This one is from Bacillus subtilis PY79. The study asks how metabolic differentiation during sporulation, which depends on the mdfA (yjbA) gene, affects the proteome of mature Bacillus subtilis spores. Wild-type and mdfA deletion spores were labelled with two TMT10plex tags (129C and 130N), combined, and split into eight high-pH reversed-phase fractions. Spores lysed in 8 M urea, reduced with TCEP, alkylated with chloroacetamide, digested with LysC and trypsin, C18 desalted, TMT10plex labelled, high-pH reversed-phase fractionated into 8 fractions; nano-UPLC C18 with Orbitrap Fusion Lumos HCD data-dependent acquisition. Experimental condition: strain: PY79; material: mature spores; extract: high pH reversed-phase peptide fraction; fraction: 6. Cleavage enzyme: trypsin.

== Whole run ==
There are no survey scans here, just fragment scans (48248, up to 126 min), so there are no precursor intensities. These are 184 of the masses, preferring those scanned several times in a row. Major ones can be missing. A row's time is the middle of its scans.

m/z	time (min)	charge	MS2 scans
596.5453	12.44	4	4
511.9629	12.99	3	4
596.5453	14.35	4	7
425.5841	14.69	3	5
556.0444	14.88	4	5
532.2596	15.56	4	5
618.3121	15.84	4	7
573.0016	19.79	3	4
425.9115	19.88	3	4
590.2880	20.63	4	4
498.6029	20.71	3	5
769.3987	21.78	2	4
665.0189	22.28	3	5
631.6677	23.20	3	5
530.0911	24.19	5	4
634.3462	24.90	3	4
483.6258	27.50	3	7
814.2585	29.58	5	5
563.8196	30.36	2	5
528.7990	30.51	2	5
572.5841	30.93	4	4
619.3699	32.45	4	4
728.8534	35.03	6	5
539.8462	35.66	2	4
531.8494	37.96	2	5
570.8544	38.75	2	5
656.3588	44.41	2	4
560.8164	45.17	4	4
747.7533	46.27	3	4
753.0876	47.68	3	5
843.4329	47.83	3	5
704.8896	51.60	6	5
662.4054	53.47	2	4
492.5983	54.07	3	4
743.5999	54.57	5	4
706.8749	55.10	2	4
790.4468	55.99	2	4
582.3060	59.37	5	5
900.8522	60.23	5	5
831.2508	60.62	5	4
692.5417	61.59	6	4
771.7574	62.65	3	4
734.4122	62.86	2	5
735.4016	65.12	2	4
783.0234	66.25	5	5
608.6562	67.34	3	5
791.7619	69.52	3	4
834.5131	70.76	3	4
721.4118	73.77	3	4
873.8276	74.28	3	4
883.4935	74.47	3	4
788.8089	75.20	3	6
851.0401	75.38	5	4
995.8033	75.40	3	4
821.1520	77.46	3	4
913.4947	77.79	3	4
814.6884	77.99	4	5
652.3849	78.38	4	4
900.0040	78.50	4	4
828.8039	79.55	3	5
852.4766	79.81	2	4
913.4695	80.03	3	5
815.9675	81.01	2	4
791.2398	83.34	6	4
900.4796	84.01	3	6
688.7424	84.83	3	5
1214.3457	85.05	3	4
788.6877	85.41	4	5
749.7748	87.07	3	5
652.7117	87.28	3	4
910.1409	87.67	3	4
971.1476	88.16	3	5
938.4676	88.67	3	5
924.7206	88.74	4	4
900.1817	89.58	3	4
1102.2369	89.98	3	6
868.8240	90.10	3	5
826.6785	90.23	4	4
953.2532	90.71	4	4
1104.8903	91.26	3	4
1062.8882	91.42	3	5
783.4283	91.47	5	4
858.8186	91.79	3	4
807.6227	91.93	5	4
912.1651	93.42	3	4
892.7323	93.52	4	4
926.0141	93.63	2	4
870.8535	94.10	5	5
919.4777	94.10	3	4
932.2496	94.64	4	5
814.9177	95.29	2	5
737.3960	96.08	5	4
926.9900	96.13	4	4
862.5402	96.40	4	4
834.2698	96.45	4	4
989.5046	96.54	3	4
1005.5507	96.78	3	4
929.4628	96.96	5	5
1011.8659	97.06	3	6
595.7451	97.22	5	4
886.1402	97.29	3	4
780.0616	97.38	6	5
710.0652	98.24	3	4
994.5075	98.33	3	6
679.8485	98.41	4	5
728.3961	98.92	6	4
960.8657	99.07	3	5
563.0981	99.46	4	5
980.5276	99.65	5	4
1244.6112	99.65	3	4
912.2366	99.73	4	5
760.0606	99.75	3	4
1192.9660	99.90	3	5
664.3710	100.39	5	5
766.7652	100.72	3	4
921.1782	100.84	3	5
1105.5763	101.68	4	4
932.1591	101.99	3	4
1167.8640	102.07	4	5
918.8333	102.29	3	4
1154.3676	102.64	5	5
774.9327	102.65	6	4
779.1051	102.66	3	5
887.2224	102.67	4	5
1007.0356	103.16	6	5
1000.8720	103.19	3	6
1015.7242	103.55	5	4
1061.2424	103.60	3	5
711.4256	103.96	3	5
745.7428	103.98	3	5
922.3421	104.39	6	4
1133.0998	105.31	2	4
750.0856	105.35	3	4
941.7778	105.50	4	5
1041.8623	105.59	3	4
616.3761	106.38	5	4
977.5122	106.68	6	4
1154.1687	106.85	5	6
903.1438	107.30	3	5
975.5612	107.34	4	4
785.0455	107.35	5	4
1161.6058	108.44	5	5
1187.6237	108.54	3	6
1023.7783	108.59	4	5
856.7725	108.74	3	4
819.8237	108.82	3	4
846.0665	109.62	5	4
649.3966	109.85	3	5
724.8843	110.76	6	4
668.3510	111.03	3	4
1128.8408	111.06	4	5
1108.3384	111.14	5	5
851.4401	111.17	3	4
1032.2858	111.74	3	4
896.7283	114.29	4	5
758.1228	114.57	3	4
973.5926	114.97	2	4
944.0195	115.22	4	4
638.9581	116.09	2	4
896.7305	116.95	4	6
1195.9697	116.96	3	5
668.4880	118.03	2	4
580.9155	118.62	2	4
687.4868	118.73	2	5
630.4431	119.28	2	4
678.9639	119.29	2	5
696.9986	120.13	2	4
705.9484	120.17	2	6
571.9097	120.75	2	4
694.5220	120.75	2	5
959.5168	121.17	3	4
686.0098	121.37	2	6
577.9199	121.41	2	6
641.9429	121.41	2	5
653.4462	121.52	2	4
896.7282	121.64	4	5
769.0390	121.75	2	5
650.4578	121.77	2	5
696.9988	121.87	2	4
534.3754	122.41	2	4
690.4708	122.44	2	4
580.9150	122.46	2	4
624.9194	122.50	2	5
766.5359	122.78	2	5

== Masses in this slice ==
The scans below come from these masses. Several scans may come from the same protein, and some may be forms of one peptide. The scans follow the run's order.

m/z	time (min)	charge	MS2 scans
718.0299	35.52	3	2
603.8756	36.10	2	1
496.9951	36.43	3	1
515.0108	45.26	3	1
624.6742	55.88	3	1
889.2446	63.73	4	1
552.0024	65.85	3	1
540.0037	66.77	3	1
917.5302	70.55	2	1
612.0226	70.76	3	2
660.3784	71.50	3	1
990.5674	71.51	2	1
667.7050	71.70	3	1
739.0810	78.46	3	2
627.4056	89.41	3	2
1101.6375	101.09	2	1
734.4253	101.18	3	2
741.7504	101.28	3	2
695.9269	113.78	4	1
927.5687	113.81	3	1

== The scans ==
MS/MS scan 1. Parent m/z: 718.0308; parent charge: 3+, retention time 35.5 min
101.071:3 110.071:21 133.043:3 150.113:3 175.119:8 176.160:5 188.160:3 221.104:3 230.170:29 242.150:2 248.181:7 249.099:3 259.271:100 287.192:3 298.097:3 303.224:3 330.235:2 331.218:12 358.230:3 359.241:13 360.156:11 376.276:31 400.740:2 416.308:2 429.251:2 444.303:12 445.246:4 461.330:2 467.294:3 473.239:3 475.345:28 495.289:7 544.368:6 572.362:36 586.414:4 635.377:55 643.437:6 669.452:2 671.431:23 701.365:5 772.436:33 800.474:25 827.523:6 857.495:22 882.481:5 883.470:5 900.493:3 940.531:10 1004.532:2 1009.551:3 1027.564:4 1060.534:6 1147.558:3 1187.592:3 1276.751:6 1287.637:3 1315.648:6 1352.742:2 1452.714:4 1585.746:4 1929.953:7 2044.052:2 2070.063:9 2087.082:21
Rank 1: (tmt)-TLQVEGM(ox)SC(cam)QHC(cam)VK(tmt) isolated at M+1
Match probability: 0.99
Lower-ranked matches: none in contention
Protein: Copper chaperone CopZ (copZ, O32221)
Ion assignments:
376.28	y1
475.35	y2
635.38	y3
772.44	y4
900.49	y5
1060.53	y6
1147.56	y7
331.22	b1
444.30	b2
572.36	b3
671.43	b4
800.47	b5
857.50	b6
1004.53	b7
883.47	y5-NH3
940.53	b7-CH4SO
1027.56	b8-CH4SO
1187.59	b9-CH4SO
1315.65	b10-CH4SO
1452.71	b11-CH4SO
303.22	a1
416.31	a2
544.37	a3
643.44	a4
242.15	int(LQ)
298.10	int(HC(cam))
101.07	immonium Q
110.07	immonium H
133.04	immonium C(cam)
230.17	whole tag

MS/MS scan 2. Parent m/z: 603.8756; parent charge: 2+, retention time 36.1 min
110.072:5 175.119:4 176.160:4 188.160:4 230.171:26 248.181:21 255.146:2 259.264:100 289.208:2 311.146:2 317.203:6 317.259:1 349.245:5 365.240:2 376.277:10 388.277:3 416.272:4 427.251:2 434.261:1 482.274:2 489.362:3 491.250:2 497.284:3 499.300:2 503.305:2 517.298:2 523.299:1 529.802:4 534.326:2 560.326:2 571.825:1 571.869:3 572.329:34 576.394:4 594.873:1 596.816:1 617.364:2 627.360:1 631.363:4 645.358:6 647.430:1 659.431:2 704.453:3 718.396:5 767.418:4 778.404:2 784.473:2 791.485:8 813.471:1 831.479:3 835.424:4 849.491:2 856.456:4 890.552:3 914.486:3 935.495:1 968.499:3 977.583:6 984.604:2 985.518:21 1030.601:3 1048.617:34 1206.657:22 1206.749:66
Rank 1: (tmt)-SVSGASLK(tmt)
Match probability: 0.90
Lower-ranked matches: none in contention
Protein: 3-phosphoshikimate 1-carboxyvinyltransferase (aroA, P20691)
Ion assignments:
376.28	y1
489.36	y2
576.39	y3
647.43	y4
704.45	y5
791.49	y6
890.55	y7
317.20	b1
416.27	b2
503.31	b3
560.33	b4
631.36	b5
718.40	b6
831.48	b7
813.47	b7-H2O
289.21	a1
388.28	a2
594.87	p-H2O^2
1206.75	p
230.17	whole tag

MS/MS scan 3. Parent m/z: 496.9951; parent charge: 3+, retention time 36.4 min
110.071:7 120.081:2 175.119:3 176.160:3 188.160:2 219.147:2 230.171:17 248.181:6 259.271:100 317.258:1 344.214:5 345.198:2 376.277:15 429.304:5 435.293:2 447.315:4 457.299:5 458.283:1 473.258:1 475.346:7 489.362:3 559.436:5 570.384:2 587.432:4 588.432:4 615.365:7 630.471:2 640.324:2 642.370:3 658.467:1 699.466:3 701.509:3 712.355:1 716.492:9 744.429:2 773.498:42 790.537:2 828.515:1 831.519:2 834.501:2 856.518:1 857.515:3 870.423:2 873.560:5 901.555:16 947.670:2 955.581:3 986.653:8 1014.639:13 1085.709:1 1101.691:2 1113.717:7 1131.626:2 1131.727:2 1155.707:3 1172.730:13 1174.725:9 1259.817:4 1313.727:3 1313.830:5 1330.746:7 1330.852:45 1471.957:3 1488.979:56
Rank 1: (tmt)-K(tmt)ADQLVK(tmt)
Match probability: 0.99
Lower-ranked matches: none in contention
Protein: Uncharacterized ABC transporter substrate-binding lipoprotein YvrC (yvrC, O34805)
Ion assignments:
376.28	y1
475.35	y2
588.43	y3
716.49	y4
831.52	y5
587.43	b1
658.47	b2
773.50	b3
901.56	b4
1014.64	b5
1113.72	b6
699.47	y4-NH3
559.44	a1
630.47	a2
873.56	a4
1085.71	a6
1488.98	p
230.17	whole tag

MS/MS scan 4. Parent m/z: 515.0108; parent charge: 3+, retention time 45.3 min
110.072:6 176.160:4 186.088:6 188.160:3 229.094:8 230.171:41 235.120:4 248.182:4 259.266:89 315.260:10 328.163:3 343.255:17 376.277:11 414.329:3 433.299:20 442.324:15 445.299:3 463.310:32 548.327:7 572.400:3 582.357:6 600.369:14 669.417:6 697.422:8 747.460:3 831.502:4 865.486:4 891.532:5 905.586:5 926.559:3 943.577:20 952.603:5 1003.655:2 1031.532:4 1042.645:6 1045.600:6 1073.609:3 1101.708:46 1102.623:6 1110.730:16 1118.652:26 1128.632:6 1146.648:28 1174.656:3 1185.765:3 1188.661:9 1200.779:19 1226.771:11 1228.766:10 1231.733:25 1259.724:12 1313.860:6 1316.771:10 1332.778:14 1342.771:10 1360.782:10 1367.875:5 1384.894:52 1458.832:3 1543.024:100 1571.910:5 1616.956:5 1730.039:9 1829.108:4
Rank 1: (tmt)-IVPVK(tmt)DGK(tmt)
Match probability: 0.99
Lower-ranked matches: none in contention
Protein: Putative lipoprotein YerB (yerB, O34968)
Ion assignments:
376.28	y1
433.30	y2
548.33	y3
905.59	y4
1101.71	y6
1200.78	y7
343.26	b1
442.32	b2
1110.73	b6
315.26	a1
414.33	a2
1543.02	p
230.17	whole tag

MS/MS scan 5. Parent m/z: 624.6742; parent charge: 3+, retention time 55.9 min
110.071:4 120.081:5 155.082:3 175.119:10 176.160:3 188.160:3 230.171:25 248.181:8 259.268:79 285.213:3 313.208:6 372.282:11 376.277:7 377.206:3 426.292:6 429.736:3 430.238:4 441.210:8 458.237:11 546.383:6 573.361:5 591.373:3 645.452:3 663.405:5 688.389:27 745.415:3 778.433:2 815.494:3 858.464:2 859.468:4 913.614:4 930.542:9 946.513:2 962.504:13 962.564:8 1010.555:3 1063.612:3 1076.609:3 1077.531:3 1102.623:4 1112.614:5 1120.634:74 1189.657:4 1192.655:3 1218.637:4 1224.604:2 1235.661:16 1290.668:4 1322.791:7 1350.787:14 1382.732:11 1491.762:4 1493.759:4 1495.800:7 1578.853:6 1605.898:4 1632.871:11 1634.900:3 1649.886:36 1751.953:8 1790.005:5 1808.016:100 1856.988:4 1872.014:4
Rank 1: (tmt)-M(ox)IFN(deam)GTFK(tmt)PGER
Match probability: 0.99
Lower-ranked matches: none in contention
Protein: Uncharacterized HTH-type transcriptional regulator YdhC (ydhC, O05494)
Ion assignments:
175.12	y1
458.24	y4
815.49	y5
962.56	y6
1063.61	y7
1120.63	y8
1235.66	y9
1382.73	y10
377.21	b1
441.21	y4-NH3
1102.62	y8-H2O
1218.64	y9-NH3
426.29	b2-CH4SO
573.36	b3-CH4SO
688.39	b4-CH4SO
745.42	b5-CH4SO
1350.79	b8-CH4SO
1872.01	p
663.41	int(GTFK(tmt))
120.08	immonium F
230.17	whole tag

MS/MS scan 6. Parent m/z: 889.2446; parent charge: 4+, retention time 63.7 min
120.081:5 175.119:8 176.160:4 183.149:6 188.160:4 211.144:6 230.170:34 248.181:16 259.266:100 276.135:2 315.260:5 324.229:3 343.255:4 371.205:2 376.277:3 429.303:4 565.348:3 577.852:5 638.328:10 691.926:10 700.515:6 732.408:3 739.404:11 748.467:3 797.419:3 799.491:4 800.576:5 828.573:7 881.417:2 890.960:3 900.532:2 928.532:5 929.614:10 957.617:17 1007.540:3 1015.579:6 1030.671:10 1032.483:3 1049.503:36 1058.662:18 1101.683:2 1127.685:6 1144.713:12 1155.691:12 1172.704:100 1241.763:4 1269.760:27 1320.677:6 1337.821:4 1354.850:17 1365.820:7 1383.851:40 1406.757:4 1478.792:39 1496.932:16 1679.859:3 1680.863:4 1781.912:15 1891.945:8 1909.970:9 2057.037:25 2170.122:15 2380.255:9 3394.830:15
Rank 1: (tmt)-LK(tmt)QETNPLLFQTSDAK(tmt)PANESYNVR isolated at M+3
Match probability: 0.70
Lower-ranked matches: (tmt)-LK(tmt)QETNPLLFQ(deam)TSDAK(tmt)PANESYNVR isolated at M+2 (confidence 0.30)
Protein: Putative lipoprotein YerB (yerB, O34968)
Ion assignments for the first candidate:
175.12	y1
638.33	y5
881.42	y7
1049.50	y9
1406.76	y10
739.40	y11^2
1679.86	y13
890.96	y14^2
343.26	b1
700.52	b2
828.57	b3
957.62	b4
1058.66	b5
1172.70	b6
1269.76	b7
691.93	b8^2
748.47	b9^2
371.21	y3-NH3
1032.48	y9-NH3
1891.95	y15-NH3
577.85	b6-H2O^2
1365.82	b8-NH3
315.26	a1
800.58	a3
1030.67	a5
1144.71	a6
1241.76	a7
183.15	int(PL-CO)
211.14	int(PL)
276.14	int(FQ)
324.23	int(PLL)
429.30	int(AK(tmt))
120.08	immonium F
230.17	whole tag
1680.86	y13+i

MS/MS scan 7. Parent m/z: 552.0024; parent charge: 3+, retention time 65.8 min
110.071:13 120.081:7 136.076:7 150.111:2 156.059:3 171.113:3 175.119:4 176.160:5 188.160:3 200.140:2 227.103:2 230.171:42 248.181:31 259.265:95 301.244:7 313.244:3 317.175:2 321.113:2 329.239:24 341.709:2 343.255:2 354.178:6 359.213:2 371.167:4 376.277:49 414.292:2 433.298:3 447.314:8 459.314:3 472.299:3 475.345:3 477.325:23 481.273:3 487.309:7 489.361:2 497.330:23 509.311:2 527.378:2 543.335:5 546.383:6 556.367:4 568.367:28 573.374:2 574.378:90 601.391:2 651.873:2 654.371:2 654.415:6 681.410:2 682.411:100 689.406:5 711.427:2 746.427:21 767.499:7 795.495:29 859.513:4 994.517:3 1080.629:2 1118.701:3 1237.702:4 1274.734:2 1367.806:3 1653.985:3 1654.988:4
Rank 1: (tmt)-VPAANLLGDPTK(tmt)
Match probability: 0.99
Lower-ranked matches: none in contention
Protein: Probable acyl-CoA dehydrogenase YngJ (yngJ, O34421)
Ion assignments:
376.28	y1
477.33	y2
574.38	y3
689.41	y4
746.43	y5
859.51	y6
329.24	b1
497.33	b3
568.37	b4
682.41	b5
795.50	b6
1080.63	b9
459.31	y2-H2O
556.37	y3-H2O
301.24	a1
654.42	a5
767.50	a6
171.11	int(LG)
354.18	int(PAAN)
230.17	whole tag

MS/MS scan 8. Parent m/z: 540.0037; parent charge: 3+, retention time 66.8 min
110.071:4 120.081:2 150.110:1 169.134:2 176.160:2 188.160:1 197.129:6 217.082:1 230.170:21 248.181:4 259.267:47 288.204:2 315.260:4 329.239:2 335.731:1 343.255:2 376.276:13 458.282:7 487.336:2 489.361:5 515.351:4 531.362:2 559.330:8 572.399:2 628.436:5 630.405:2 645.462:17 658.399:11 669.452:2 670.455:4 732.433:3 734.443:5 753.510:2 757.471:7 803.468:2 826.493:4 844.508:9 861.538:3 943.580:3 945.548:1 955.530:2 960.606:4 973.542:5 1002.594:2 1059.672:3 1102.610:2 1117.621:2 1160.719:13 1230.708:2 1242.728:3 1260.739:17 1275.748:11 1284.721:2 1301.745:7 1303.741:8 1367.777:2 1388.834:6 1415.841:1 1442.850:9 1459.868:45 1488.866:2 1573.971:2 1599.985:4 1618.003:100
Rank 1: (tmt)-IDTVVSELRK(tmt)
Match probability: 0.99
Lower-ranked matches: none in contention
Protein: 3-phosphoshikimate 1-carboxyvinyltransferase (aroA, P20691)
Ion assignments:
376.28	y1
645.46	y3
861.54	y5
960.61	y6
1059.67	y7
1160.72	y8
1275.75	y9
343.26	b1
458.28	b2
559.33	b3
658.40	b4
757.47	b5
973.54	b7
1242.73	b9
515.35	y2-NH3
628.44	y3-NH3
943.58	y6-NH3
826.49	b6-H2O
955.53	b7-H2O
315.26	a1
630.41	a4
945.55	a7
1618.00	p
230.17	whole tag

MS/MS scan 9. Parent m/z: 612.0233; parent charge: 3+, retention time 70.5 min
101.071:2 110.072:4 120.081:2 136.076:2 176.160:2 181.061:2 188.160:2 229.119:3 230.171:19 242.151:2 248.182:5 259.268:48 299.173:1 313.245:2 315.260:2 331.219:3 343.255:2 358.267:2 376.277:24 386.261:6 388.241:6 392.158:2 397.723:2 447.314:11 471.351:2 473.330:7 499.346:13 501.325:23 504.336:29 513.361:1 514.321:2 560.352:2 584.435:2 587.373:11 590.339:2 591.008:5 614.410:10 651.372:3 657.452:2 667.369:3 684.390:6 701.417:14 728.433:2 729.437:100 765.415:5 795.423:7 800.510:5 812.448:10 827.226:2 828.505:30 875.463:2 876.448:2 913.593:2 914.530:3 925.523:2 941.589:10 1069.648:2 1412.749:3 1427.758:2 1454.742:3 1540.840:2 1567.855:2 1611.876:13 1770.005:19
Rank 1: (tmt)-TGIIDVLQNM(ox)GAK(tmt)
Match probability: 0.99
Lower-ranked matches: none in contention
Protein: 3-phosphoshikimate 1-carboxyvinyltransferase (aroA, P20691)
Ion assignments:
376.28	y1
447.31	y2
504.34	y3
651.37	y4
765.42	y5
667.37	y10^2
331.22	b1
388.24	b2
501.33	b3
614.41	b4
729.44	b5
828.51	b6
941.59	b7
1069.65	b8
358.27	y1-H2O
587.37	y4-CH4SO
701.42	y5-CH4SO
876.45	y6-NH3
473.33	a3
800.51	a6
913.59	a7
229.12	int(ID)
242.15	int(LQ)
101.07	immonium Q
230.17	whole tag

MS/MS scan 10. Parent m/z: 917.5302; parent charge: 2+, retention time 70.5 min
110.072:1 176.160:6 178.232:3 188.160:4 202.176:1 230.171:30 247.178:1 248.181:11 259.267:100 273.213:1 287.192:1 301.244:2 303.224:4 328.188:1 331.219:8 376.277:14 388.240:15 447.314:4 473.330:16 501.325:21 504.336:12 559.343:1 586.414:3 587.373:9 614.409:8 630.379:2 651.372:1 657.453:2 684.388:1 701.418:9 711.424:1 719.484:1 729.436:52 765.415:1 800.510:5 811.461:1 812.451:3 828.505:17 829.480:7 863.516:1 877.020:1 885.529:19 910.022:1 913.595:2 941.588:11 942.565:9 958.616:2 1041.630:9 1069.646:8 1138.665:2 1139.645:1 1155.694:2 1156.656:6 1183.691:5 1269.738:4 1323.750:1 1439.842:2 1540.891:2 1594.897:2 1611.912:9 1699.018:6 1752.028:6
The same neutral mass as scan 9, in a different charge state and at about the same time. The peaks in common include scan 9's b6, b7, b8, y1, y2, y3, y4 and y5.
Rank 1: (tmt)-TGIIDVLQNM(ox)GAK(tmt)
Match probability: 0.99
Lower-ranked matches: none in contention
Protein: 3-phosphoshikimate 1-carboxyvinyltransferase (aroA, P20691)
Ion assignments:
376.28	y1
447.31	y2
504.34	y3
651.37	y4
765.42	y5
331.22	b1
388.24	b2
501.33	b3
614.41	b4
729.44	b5
828.51	b6
941.59	b7
1069.65	b8
1183.69	b9
587.37	y4-CH4SO
701.42	y5-CH4SO
829.48	y6-CH4SO
942.57	y7-CH4SO
1041.63	y8-CH4SO
1156.66	y9-CH4SO
1269.74	y10-CH4SO
1439.84	y12-CH4SO
711.42	b5-H2O
1323.75	b11-CH4SO
303.22	a1
473.33	a3
586.41	a4
800.51	a6
913.60	a7
1155.69	a9
885.53	p-CH4SO^2
328.19	int(IDV)
230.17	whole tag

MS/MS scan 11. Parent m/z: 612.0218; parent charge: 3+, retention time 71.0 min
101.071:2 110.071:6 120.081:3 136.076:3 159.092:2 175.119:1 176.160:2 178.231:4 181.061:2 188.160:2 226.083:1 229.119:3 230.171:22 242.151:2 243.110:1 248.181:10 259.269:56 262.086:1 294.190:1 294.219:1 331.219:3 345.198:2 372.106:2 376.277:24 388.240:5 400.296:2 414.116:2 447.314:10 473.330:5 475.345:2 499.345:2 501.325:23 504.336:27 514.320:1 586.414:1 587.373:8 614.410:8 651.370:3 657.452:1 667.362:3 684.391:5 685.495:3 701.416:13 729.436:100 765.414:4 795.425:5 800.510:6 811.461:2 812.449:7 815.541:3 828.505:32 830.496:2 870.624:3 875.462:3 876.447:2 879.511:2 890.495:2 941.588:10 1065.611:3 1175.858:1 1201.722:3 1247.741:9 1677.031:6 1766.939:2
The same neutral mass as scan 10, in a different charge state and at about the same time. Recurring here: that scan's b5, b6, b7, y1, y2, y3, y4 and y5.
Rank 1: (tmt)-TGIIDVLQNM(ox)GAK(tmt)
Match probability: 0.99
Lower-ranked matches: none in contention
Protein: 3-phosphoshikimate 1-carboxyvinyltransferase (aroA, P20691)
Ion assignments:
376.28	y1
447.31	y2
504.34	y3
651.37	y4
765.41	y5
331.22	b1
388.24	b2
501.33	b3
614.41	b4
729.44	b5
828.51	b6
941.59	b7
587.37	y4-CH4SO
701.42	y5-CH4SO
876.45	y6-NH3
473.33	a3
586.41	a4
800.51	a6
229.12	int(ID)
242.15	int(LQ)
243.11	int(QN)
262.09	int(NM(ox))
101.07	immonium Q
230.17	whole tag

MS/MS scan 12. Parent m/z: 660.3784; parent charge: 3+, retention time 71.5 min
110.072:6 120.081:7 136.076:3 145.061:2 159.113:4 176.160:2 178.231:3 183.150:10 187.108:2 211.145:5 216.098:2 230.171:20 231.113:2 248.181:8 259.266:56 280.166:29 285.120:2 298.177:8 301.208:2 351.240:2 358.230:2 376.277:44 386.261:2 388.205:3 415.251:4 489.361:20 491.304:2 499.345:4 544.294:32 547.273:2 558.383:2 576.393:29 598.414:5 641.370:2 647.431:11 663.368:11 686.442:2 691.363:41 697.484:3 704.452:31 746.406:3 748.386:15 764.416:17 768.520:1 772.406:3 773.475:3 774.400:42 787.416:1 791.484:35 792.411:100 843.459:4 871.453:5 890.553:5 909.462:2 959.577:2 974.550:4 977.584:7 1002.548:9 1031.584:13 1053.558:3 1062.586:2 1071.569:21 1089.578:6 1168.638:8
Compared with scan 2, the neutral mass is about 772.38 Da heavier. Shared peaks include scan 2's y1, y2, y3, y4, y5, y6 and y7. Shifted by that mass: scan 2's b1 to 1089.58 (b9 here).
Rank 1: (tmt)-AGGEFTPLSVSGASLK(tmt)
Match probability: 0.99
Lower-ranked matches: none in contention
Protein: 3-phosphoshikimate 1-carboxyvinyltransferase (aroA, P20691)
Ion assignments:
376.28	y1
489.36	y2
576.39	y3
647.43	y4
704.45	y5
791.48	y6
890.55	y7
977.58	y8
301.21	b1
358.23	b2
415.25	b3
544.29	b4
691.36	b5
792.41	b6
1002.55	b8
1089.58	b9
558.38	y3-H2O
686.44	y5-H2O
773.48	y6-H2O
959.58	y8-H2O
774.40	b6-H2O
871.45	b7-H2O
1071.57	b9-H2O
663.37	a5
764.42	a6
974.55	a8
145.06	int(SG)
159.11	int(SV-CO)
183.15	int(PL-CO)
187.11	int(SV)
211.15	int(PL)
216.10	int(SGA)
280.17	int(PLS-H2O)
298.18	int(PLS)
120.08	immonium F
230.17	whole tag

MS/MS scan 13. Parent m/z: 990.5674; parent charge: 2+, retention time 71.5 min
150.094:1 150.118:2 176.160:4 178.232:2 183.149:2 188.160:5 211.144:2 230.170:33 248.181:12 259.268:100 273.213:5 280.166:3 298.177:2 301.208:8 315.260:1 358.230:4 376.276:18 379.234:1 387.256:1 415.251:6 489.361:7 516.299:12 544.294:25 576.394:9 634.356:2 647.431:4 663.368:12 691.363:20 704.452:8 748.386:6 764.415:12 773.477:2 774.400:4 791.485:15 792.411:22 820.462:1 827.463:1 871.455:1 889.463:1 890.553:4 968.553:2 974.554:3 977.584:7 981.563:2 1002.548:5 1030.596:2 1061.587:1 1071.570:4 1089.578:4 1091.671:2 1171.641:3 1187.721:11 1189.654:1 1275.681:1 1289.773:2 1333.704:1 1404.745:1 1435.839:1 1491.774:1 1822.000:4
Rank 1: (tmt)-AGGEFTPLSVSGASLK(tmt) isolated at M+1
Match probability: 0.99
Lower-ranked matches: none in contention
Protein: 3-phosphoshikimate 1-carboxyvinyltransferase (aroA, P20691)
Ion assignments:
376.28	y1
489.36	y2
576.39	y3
647.43	y4
704.45	y5
791.49	y6
890.55	y7
977.58	y8
1187.72	y10
1435.84	y12
301.21	b1
358.23	b2
415.25	b3
544.29	b4
691.36	b5
792.41	b6
889.46	b7
1002.55	b8
1089.58	b9
1275.68	b11
773.48	y6-H2O
774.40	b6-H2O
871.46	b7-H2O
1071.57	b9-H2O
273.21	a1
387.26	a3
516.30	a4
663.37	a5
764.42	a6
974.55	a8
1061.59	a9
183.15	int(PL-CO)
211.14	int(PL)
280.17	int(PLS-H2O)
298.18	int(PLS)
230.17	whole tag

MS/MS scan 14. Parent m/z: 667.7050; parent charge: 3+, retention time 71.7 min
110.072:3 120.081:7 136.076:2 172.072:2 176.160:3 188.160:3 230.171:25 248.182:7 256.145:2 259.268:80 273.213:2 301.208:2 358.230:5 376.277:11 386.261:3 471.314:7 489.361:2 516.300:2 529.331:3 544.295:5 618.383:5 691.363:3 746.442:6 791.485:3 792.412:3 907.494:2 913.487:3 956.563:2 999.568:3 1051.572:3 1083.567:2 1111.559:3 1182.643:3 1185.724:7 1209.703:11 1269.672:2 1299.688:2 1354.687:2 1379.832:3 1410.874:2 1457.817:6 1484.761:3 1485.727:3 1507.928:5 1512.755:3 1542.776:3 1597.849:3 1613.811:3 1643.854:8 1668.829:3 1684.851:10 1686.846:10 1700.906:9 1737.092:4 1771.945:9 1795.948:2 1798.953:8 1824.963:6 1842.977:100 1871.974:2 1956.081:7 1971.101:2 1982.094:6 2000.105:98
Rank 1: unidentified

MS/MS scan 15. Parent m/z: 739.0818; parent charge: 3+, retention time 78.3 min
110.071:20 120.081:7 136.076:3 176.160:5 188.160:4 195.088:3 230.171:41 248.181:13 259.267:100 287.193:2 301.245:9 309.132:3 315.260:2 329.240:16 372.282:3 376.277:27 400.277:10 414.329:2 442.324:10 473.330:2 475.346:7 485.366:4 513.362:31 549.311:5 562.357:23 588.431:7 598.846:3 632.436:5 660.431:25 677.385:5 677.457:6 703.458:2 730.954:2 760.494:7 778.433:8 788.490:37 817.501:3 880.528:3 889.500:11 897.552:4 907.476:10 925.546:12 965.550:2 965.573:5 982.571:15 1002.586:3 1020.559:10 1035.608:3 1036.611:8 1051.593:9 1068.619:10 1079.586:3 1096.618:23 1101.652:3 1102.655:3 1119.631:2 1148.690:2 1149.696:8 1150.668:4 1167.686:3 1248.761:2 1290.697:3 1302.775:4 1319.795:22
Rank 1: (tmt)-GLLFQHGNVIETDWK(tmt)
Match probability: 0.99
Lower-ranked matches: none in contention
Protein: Putative lipoprotein YerB (yerB, O34968)
Ion assignments:
376.28	y1
562.36	y2
677.39	y3
778.43	y4
907.48	y5
1020.56	y6
1119.63	y7
1290.70	y9
287.19	b1
400.28	b2
513.36	b3
660.43	b4
788.49	b5
925.55	b6
982.57	b7
1096.62	b8
965.55	b7-NH3
1079.59	b8-NH3
372.28	a2
485.37	a3
632.44	a4
760.49	a5
897.55	a6
1068.62	a8
195.09	int(HG)
309.13	int(HGN)
110.07	immonium H
120.08	immonium F
230.17	whole tag

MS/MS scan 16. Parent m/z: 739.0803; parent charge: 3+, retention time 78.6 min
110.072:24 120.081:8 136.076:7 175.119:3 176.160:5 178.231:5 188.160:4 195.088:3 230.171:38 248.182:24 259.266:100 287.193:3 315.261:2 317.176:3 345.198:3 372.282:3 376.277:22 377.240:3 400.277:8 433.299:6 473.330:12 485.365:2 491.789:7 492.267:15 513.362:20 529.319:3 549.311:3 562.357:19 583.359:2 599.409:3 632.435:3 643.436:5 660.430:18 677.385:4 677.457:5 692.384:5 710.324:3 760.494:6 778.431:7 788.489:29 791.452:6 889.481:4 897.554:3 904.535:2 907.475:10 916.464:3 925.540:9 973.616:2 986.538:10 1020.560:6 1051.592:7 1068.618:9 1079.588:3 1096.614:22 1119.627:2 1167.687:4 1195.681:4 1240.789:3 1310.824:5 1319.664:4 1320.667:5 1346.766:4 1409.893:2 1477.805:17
Same precursor as scan 15 and at about the same time. The peaks in common include that scan's b8, y1, y2, y3, y4, y5, y6 and y7.
Rank 1: (tmt)-GLLFQHGNVIETDWK(tmt)
Match probability: 0.99
Lower-ranked matches: none in contention
Protein: Putative lipoprotein YerB (yerB, O34968)
Ion assignments:
376.28	y1
562.36	y2
677.39	y3
778.43	y4
907.48	y5
1020.56	y6
1119.63	y7
287.19	b1
400.28	b2
513.36	b3
660.43	b4
788.49	b5
925.54	b6
491.79	b7^2
1096.61	b8
1195.68	b9
1079.59	b8-NH3
372.28	a2
485.37	a3
632.44	a4
760.49	a5
897.55	a6
1068.62	a8
1167.69	a9
110.07	immonium H
120.08	immonium F
230.17	whole tag

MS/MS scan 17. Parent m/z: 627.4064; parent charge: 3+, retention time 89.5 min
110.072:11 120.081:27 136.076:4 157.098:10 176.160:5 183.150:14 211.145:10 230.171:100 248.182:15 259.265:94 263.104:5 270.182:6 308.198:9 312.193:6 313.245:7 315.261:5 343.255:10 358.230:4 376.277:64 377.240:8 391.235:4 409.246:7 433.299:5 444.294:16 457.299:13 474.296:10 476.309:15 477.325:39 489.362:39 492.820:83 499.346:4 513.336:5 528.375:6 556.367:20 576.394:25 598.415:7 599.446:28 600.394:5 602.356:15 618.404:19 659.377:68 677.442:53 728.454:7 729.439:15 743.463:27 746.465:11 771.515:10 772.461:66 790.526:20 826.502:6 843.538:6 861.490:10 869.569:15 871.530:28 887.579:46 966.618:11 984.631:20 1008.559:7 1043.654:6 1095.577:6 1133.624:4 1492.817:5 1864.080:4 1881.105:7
Rank 1: no peptide assigned

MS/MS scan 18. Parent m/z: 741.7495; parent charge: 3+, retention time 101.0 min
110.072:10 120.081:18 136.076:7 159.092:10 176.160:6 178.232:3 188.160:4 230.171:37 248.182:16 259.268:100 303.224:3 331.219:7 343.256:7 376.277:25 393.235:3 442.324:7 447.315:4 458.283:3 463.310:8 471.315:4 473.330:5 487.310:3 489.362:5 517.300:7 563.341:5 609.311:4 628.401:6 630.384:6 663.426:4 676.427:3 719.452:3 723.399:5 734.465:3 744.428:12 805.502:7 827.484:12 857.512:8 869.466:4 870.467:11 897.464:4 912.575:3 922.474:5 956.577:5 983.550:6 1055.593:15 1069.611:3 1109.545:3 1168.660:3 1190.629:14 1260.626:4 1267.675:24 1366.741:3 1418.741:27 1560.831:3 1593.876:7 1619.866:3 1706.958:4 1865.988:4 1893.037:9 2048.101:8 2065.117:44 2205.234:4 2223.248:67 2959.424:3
Rank 1: unidentified

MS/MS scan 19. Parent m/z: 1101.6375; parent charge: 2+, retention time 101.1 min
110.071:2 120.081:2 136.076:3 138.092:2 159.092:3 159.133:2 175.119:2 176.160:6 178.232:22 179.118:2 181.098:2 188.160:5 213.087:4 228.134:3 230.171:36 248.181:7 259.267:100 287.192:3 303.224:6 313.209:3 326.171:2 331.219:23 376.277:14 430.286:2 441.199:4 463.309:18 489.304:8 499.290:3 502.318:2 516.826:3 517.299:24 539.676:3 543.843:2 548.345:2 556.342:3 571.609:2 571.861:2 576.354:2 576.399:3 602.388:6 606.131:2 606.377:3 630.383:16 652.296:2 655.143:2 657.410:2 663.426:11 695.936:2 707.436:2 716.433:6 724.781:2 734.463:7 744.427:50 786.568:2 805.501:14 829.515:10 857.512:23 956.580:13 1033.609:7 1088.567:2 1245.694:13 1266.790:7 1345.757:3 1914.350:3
Rank 1: (tmt)-TWINIVPDLDAASISK(tmt) isolated at M+1
Match probability: 0.99
Lower-ranked matches: none in contention
Protein: Putative lipoprotein YerB (yerB, O34968)
Ion assignments:
376.28	y1
463.31	y2
576.40	y3
663.43	y4
734.46	y5
805.50	y6
1033.61	y8
1245.69	y10
331.22	b1
517.30	b2
630.38	b3
744.43	b4
857.51	b5
956.58	b6
499.29	b2-H2O
303.22	a1
489.30	a2
602.39	a3
716.43	a4
829.52	a5
213.09	int(PD)
228.13	int(IN)
326.17	int(PDL)
441.20	int(PDLD)
159.09	immonium W
230.17	whole tag

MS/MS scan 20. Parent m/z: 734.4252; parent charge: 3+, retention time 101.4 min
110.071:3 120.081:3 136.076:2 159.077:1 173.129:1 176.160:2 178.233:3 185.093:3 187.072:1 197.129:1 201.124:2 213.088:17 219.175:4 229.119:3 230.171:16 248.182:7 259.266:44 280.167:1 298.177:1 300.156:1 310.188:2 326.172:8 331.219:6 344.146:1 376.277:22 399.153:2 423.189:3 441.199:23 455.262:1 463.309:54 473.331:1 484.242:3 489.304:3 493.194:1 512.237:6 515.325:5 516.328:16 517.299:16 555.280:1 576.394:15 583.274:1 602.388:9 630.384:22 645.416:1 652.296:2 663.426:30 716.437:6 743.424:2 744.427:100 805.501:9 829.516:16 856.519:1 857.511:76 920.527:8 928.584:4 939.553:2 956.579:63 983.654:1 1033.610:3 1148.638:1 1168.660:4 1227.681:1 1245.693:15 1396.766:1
Rank 1: (tmt)-TWINIVPDLDAASISK(tmt)
Match probability: 0.99
Lower-ranked matches: none in contention
Protein: Putative lipoprotein YerB (yerB, O34968)
Ion assignments:
376.28	y1
463.31	y2
576.39	y3
663.43	y4
805.50	y6
920.53	y7
1033.61	y8
1148.64	y9
1245.69	y10
331.22	b1
517.30	b2
630.38	b3
744.43	b4
857.51	b5
956.58	b6
1168.66	b8
1396.77	b10
645.42	y4-H2O
1227.68	y10-H2O
939.55	b6-NH3
489.30	a2
602.39	a3
829.52	a5
928.58	a6
159.08	int(AS)
173.13	int(SI-CO)
185.09	int(PD-CO)
187.07	int(DA)
197.13	int(VP)
201.12	int(SI)
213.09	int(PD)
229.12	int(DL)
300.16	int(LDA)
326.17	int(PDL)
344.15	int(DLD)
441.20	int(PDLD)
512.24	int(PDLDA)
583.27	int(PDLDAA)
230.17	whole tag

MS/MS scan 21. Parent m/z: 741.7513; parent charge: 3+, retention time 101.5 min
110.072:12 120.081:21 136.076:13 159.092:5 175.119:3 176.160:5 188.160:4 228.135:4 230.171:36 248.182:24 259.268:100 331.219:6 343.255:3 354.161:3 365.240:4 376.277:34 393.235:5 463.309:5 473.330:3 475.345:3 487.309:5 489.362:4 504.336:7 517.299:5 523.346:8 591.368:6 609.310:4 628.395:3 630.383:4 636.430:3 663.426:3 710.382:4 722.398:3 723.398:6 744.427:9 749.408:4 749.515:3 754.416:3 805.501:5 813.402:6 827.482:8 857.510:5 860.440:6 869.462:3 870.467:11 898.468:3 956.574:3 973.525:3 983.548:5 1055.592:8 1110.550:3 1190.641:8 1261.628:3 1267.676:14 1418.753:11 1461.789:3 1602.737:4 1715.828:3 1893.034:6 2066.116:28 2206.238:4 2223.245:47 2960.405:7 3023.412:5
Against scan 20, the neutral mass is about 21.98 Da heavier. Recurring here: that scan's b3, b4, b5, b6, y1, y2, y4 and y6. Shifted by that mass: that scan's b8 to 1190.64, b10 to 1418.75, y10 to 1267.68.
Rank 1: (tmt)-TWINIVPDLDAASISK(tmt) + a sodium ion in place of a proton (+21.982 Da) (site open)
Match probability: 0.90
Lower-ranked matches: none in contention
Protein: Putative lipoprotein YerB (yerB, O34968)
Ion assignments:
376.28	y1
463.31	y2
663.43	y4
805.50	y6
1267.68	y10
1893.03	y15
331.22	b1
517.30	b2
630.38	b3
744.43	b4
857.51	b5
956.57	b6
1190.64	b8
1418.75	b10
2223.25	p
159.09	immonium W
230.17	whole tag

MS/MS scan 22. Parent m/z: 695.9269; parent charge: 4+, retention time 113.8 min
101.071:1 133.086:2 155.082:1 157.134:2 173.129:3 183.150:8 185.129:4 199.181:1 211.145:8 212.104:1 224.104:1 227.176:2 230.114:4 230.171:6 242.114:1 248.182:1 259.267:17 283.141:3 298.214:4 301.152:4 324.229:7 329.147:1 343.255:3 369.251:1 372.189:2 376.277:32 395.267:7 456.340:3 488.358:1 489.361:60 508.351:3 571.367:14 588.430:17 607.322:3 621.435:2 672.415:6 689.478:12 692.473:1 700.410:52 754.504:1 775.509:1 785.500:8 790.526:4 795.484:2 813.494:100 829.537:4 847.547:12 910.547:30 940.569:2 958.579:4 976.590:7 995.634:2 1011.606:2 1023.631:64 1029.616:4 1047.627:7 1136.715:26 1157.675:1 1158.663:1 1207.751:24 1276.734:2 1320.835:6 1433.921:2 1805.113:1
Rank 1: (tmt)-LIDEIPIIALLATQAEGTTVIK(tmt)
Match probability: 0.99
Lower-ranked matches: none in contention
Protein: 3-phosphoshikimate 1-carboxyvinyltransferase (aroA, P20691)
Ion assignments:
376.28	y1
489.36	y2
588.43	y3
689.48	y4
790.53	y5
847.55	y6
976.59	y7
1047.63	y8
1276.73	y10
343.26	b1
456.34	b2
571.37	b3
700.41	b4
813.49	b5
910.55	b6
1023.63	b7
1136.72	b8
1207.75	b9
1320.84	b10
1433.92	b11
1805.11	b15
829.54	y6-H2O
958.58	y7-H2O
1029.62	y8-H2O
1157.68	y9-H2O
1158.66	y9-NH3
795.48	b5-H2O
672.42	a4
785.50	a5
995.63	a7
157.13	int(IA-CO)
183.15	int(IP-CO)
185.13	int(IA)
199.18	int(II-CO)
211.15	int(IP)
212.10	int(TQ-H2O)
227.18	int(II)
230.11	int(TQ)
283.14	int(ATQ-H2O)
298.21	int(IIA)
301.15	int(ATQ)
324.23	int(IPI)
329.15	int(QAE)
369.25	int(ALLA)
372.19	int(ATQA)
395.27	int(PIIA)
508.35	int(PIIAL)
621.44	int(PIIALL)
101.07	immonium Q
230.17	whole tag

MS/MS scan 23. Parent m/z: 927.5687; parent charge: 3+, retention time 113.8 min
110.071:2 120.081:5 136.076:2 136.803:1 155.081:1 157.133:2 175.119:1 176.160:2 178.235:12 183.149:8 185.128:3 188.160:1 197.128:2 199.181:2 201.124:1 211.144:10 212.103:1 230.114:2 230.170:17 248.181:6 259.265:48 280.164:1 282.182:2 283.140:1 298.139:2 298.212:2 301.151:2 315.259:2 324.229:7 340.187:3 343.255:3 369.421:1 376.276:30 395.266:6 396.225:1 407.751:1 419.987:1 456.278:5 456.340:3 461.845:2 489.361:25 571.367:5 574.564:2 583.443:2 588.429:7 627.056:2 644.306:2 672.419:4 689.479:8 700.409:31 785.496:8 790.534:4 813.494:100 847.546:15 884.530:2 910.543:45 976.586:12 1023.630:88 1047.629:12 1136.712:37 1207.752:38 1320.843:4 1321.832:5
The same neutral mass as scan 22, at another charge and at about the same time. Recurring here: scan 22's b10, y1, y2, y3, y4, y6, y7 and y8.
Rank 1: (tmt)-LIDEIPIIALLATQAEGTTVIK(tmt)
Match probability: 0.99
Lower-ranked matches: none in contention
Protein: 3-phosphoshikimate 1-carboxyvinyltransferase (aroA, P20691)
Ion assignments:
376.28	y1
489.36	y2
588.43	y3
689.48	y4
847.55	y6
976.59	y7
1047.63	y8
343.26	b1
456.34	b2
571.37	b3
700.41	b4
813.49	b5
910.54	b6
1023.63	b7
1136.71	b8
1207.75	b9
1320.84	b10
315.26	a1
672.42	a4
785.50	a5
157.13	int(IA-CO)
183.15	int(IP-CO)
185.13	int(IA)
201.12	int(TV)
211.14	int(IP)
212.10	int(TQ-H2O)
230.11	int(TQ)
283.14	int(ATQ-H2O)
298.21	int(IIA)
301.15	int(ATQ)
324.23	int(IPI)
340.19	int(EIP)
395.27	int(PIIA)
230.17	whole tag

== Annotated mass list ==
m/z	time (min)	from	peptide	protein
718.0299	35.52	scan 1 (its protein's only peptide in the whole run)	(tmt)-TLQVEGM(ox)SC(cam)QHC(cam)VK(tmt) isolated at M+1	copZ (rests on one peptide)
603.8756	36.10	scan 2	(tmt)-SVSGASLK(tmt)	aroA
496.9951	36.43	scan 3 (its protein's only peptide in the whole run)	(tmt)-K(tmt)ADQLVK(tmt)	yvrC (rests on one peptide)
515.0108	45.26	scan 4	(tmt)-IVPVK(tmt)DGK(tmt)	yerB
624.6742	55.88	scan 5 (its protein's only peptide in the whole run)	(tmt)-M(ox)IFN(deam)GTFK(tmt)PGER	ydhC (rests on one peptide)
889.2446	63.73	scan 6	(tmt)-LK(tmt)QETNPLLFQTSDAK(tmt)PANESYNVR isolated at M+3 (uncertain)	yerB
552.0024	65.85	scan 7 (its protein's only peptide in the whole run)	(tmt)-VPAANLLGDPTK(tmt)	yngJ (rests on one peptide)
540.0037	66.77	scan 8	(tmt)-IDTVVSELRK(tmt)	aroA
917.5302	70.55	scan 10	(tmt)-TGIIDVLQNM(ox)GAK(tmt)	aroA
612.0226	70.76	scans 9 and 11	(tmt)-TGIIDVLQNM(ox)GAK(tmt)	aroA
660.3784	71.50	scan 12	(tmt)-AGGEFTPLSVSGASLK(tmt)	aroA
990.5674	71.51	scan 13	(tmt)-AGGEFTPLSVSGASLK(tmt) isolated at M+1	aroA
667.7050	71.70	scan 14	unknown	-
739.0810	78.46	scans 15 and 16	(tmt)-GLLFQHGNVIETDWK(tmt)	yerB
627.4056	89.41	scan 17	unknown	-
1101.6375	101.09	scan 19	(tmt)-TWINIVPDLDAASISK(tmt) isolated at M+1	yerB
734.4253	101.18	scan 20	(tmt)-TWINIVPDLDAASISK(tmt)	yerB
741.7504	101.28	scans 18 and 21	(tmt)-TWINIVPDLDAASISK(tmt) and a sodium ion in place of a proton (+21.982 Da), position not fixed by the fragments	yerB
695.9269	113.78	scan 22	(tmt)-LIDEIPIIALLATQAEGTTVIK(tmt)	aroA
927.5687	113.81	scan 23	(tmt)-LIDEIPIIALLATQAEGTTVIK(tmt)	aroA

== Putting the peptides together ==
- Scans 2, 8, 9, 10, 11, 12, 13, 22 and 23: 5 peptides of 3-phosphoshikimate 1-carboxyvinyltransferase (aroA, P20691). These scans cover residues 139-154, 261-273, 310-331 and 344-353 of its 428 residues.
- Scans 4, 6, 15, 16, 19, 20 and 21: 4 peptides of Putative lipoprotein YerB (yerB, O34968). These scans cover residues 180-204, 276-290, 296-303 and 312-327 of its 331 residues.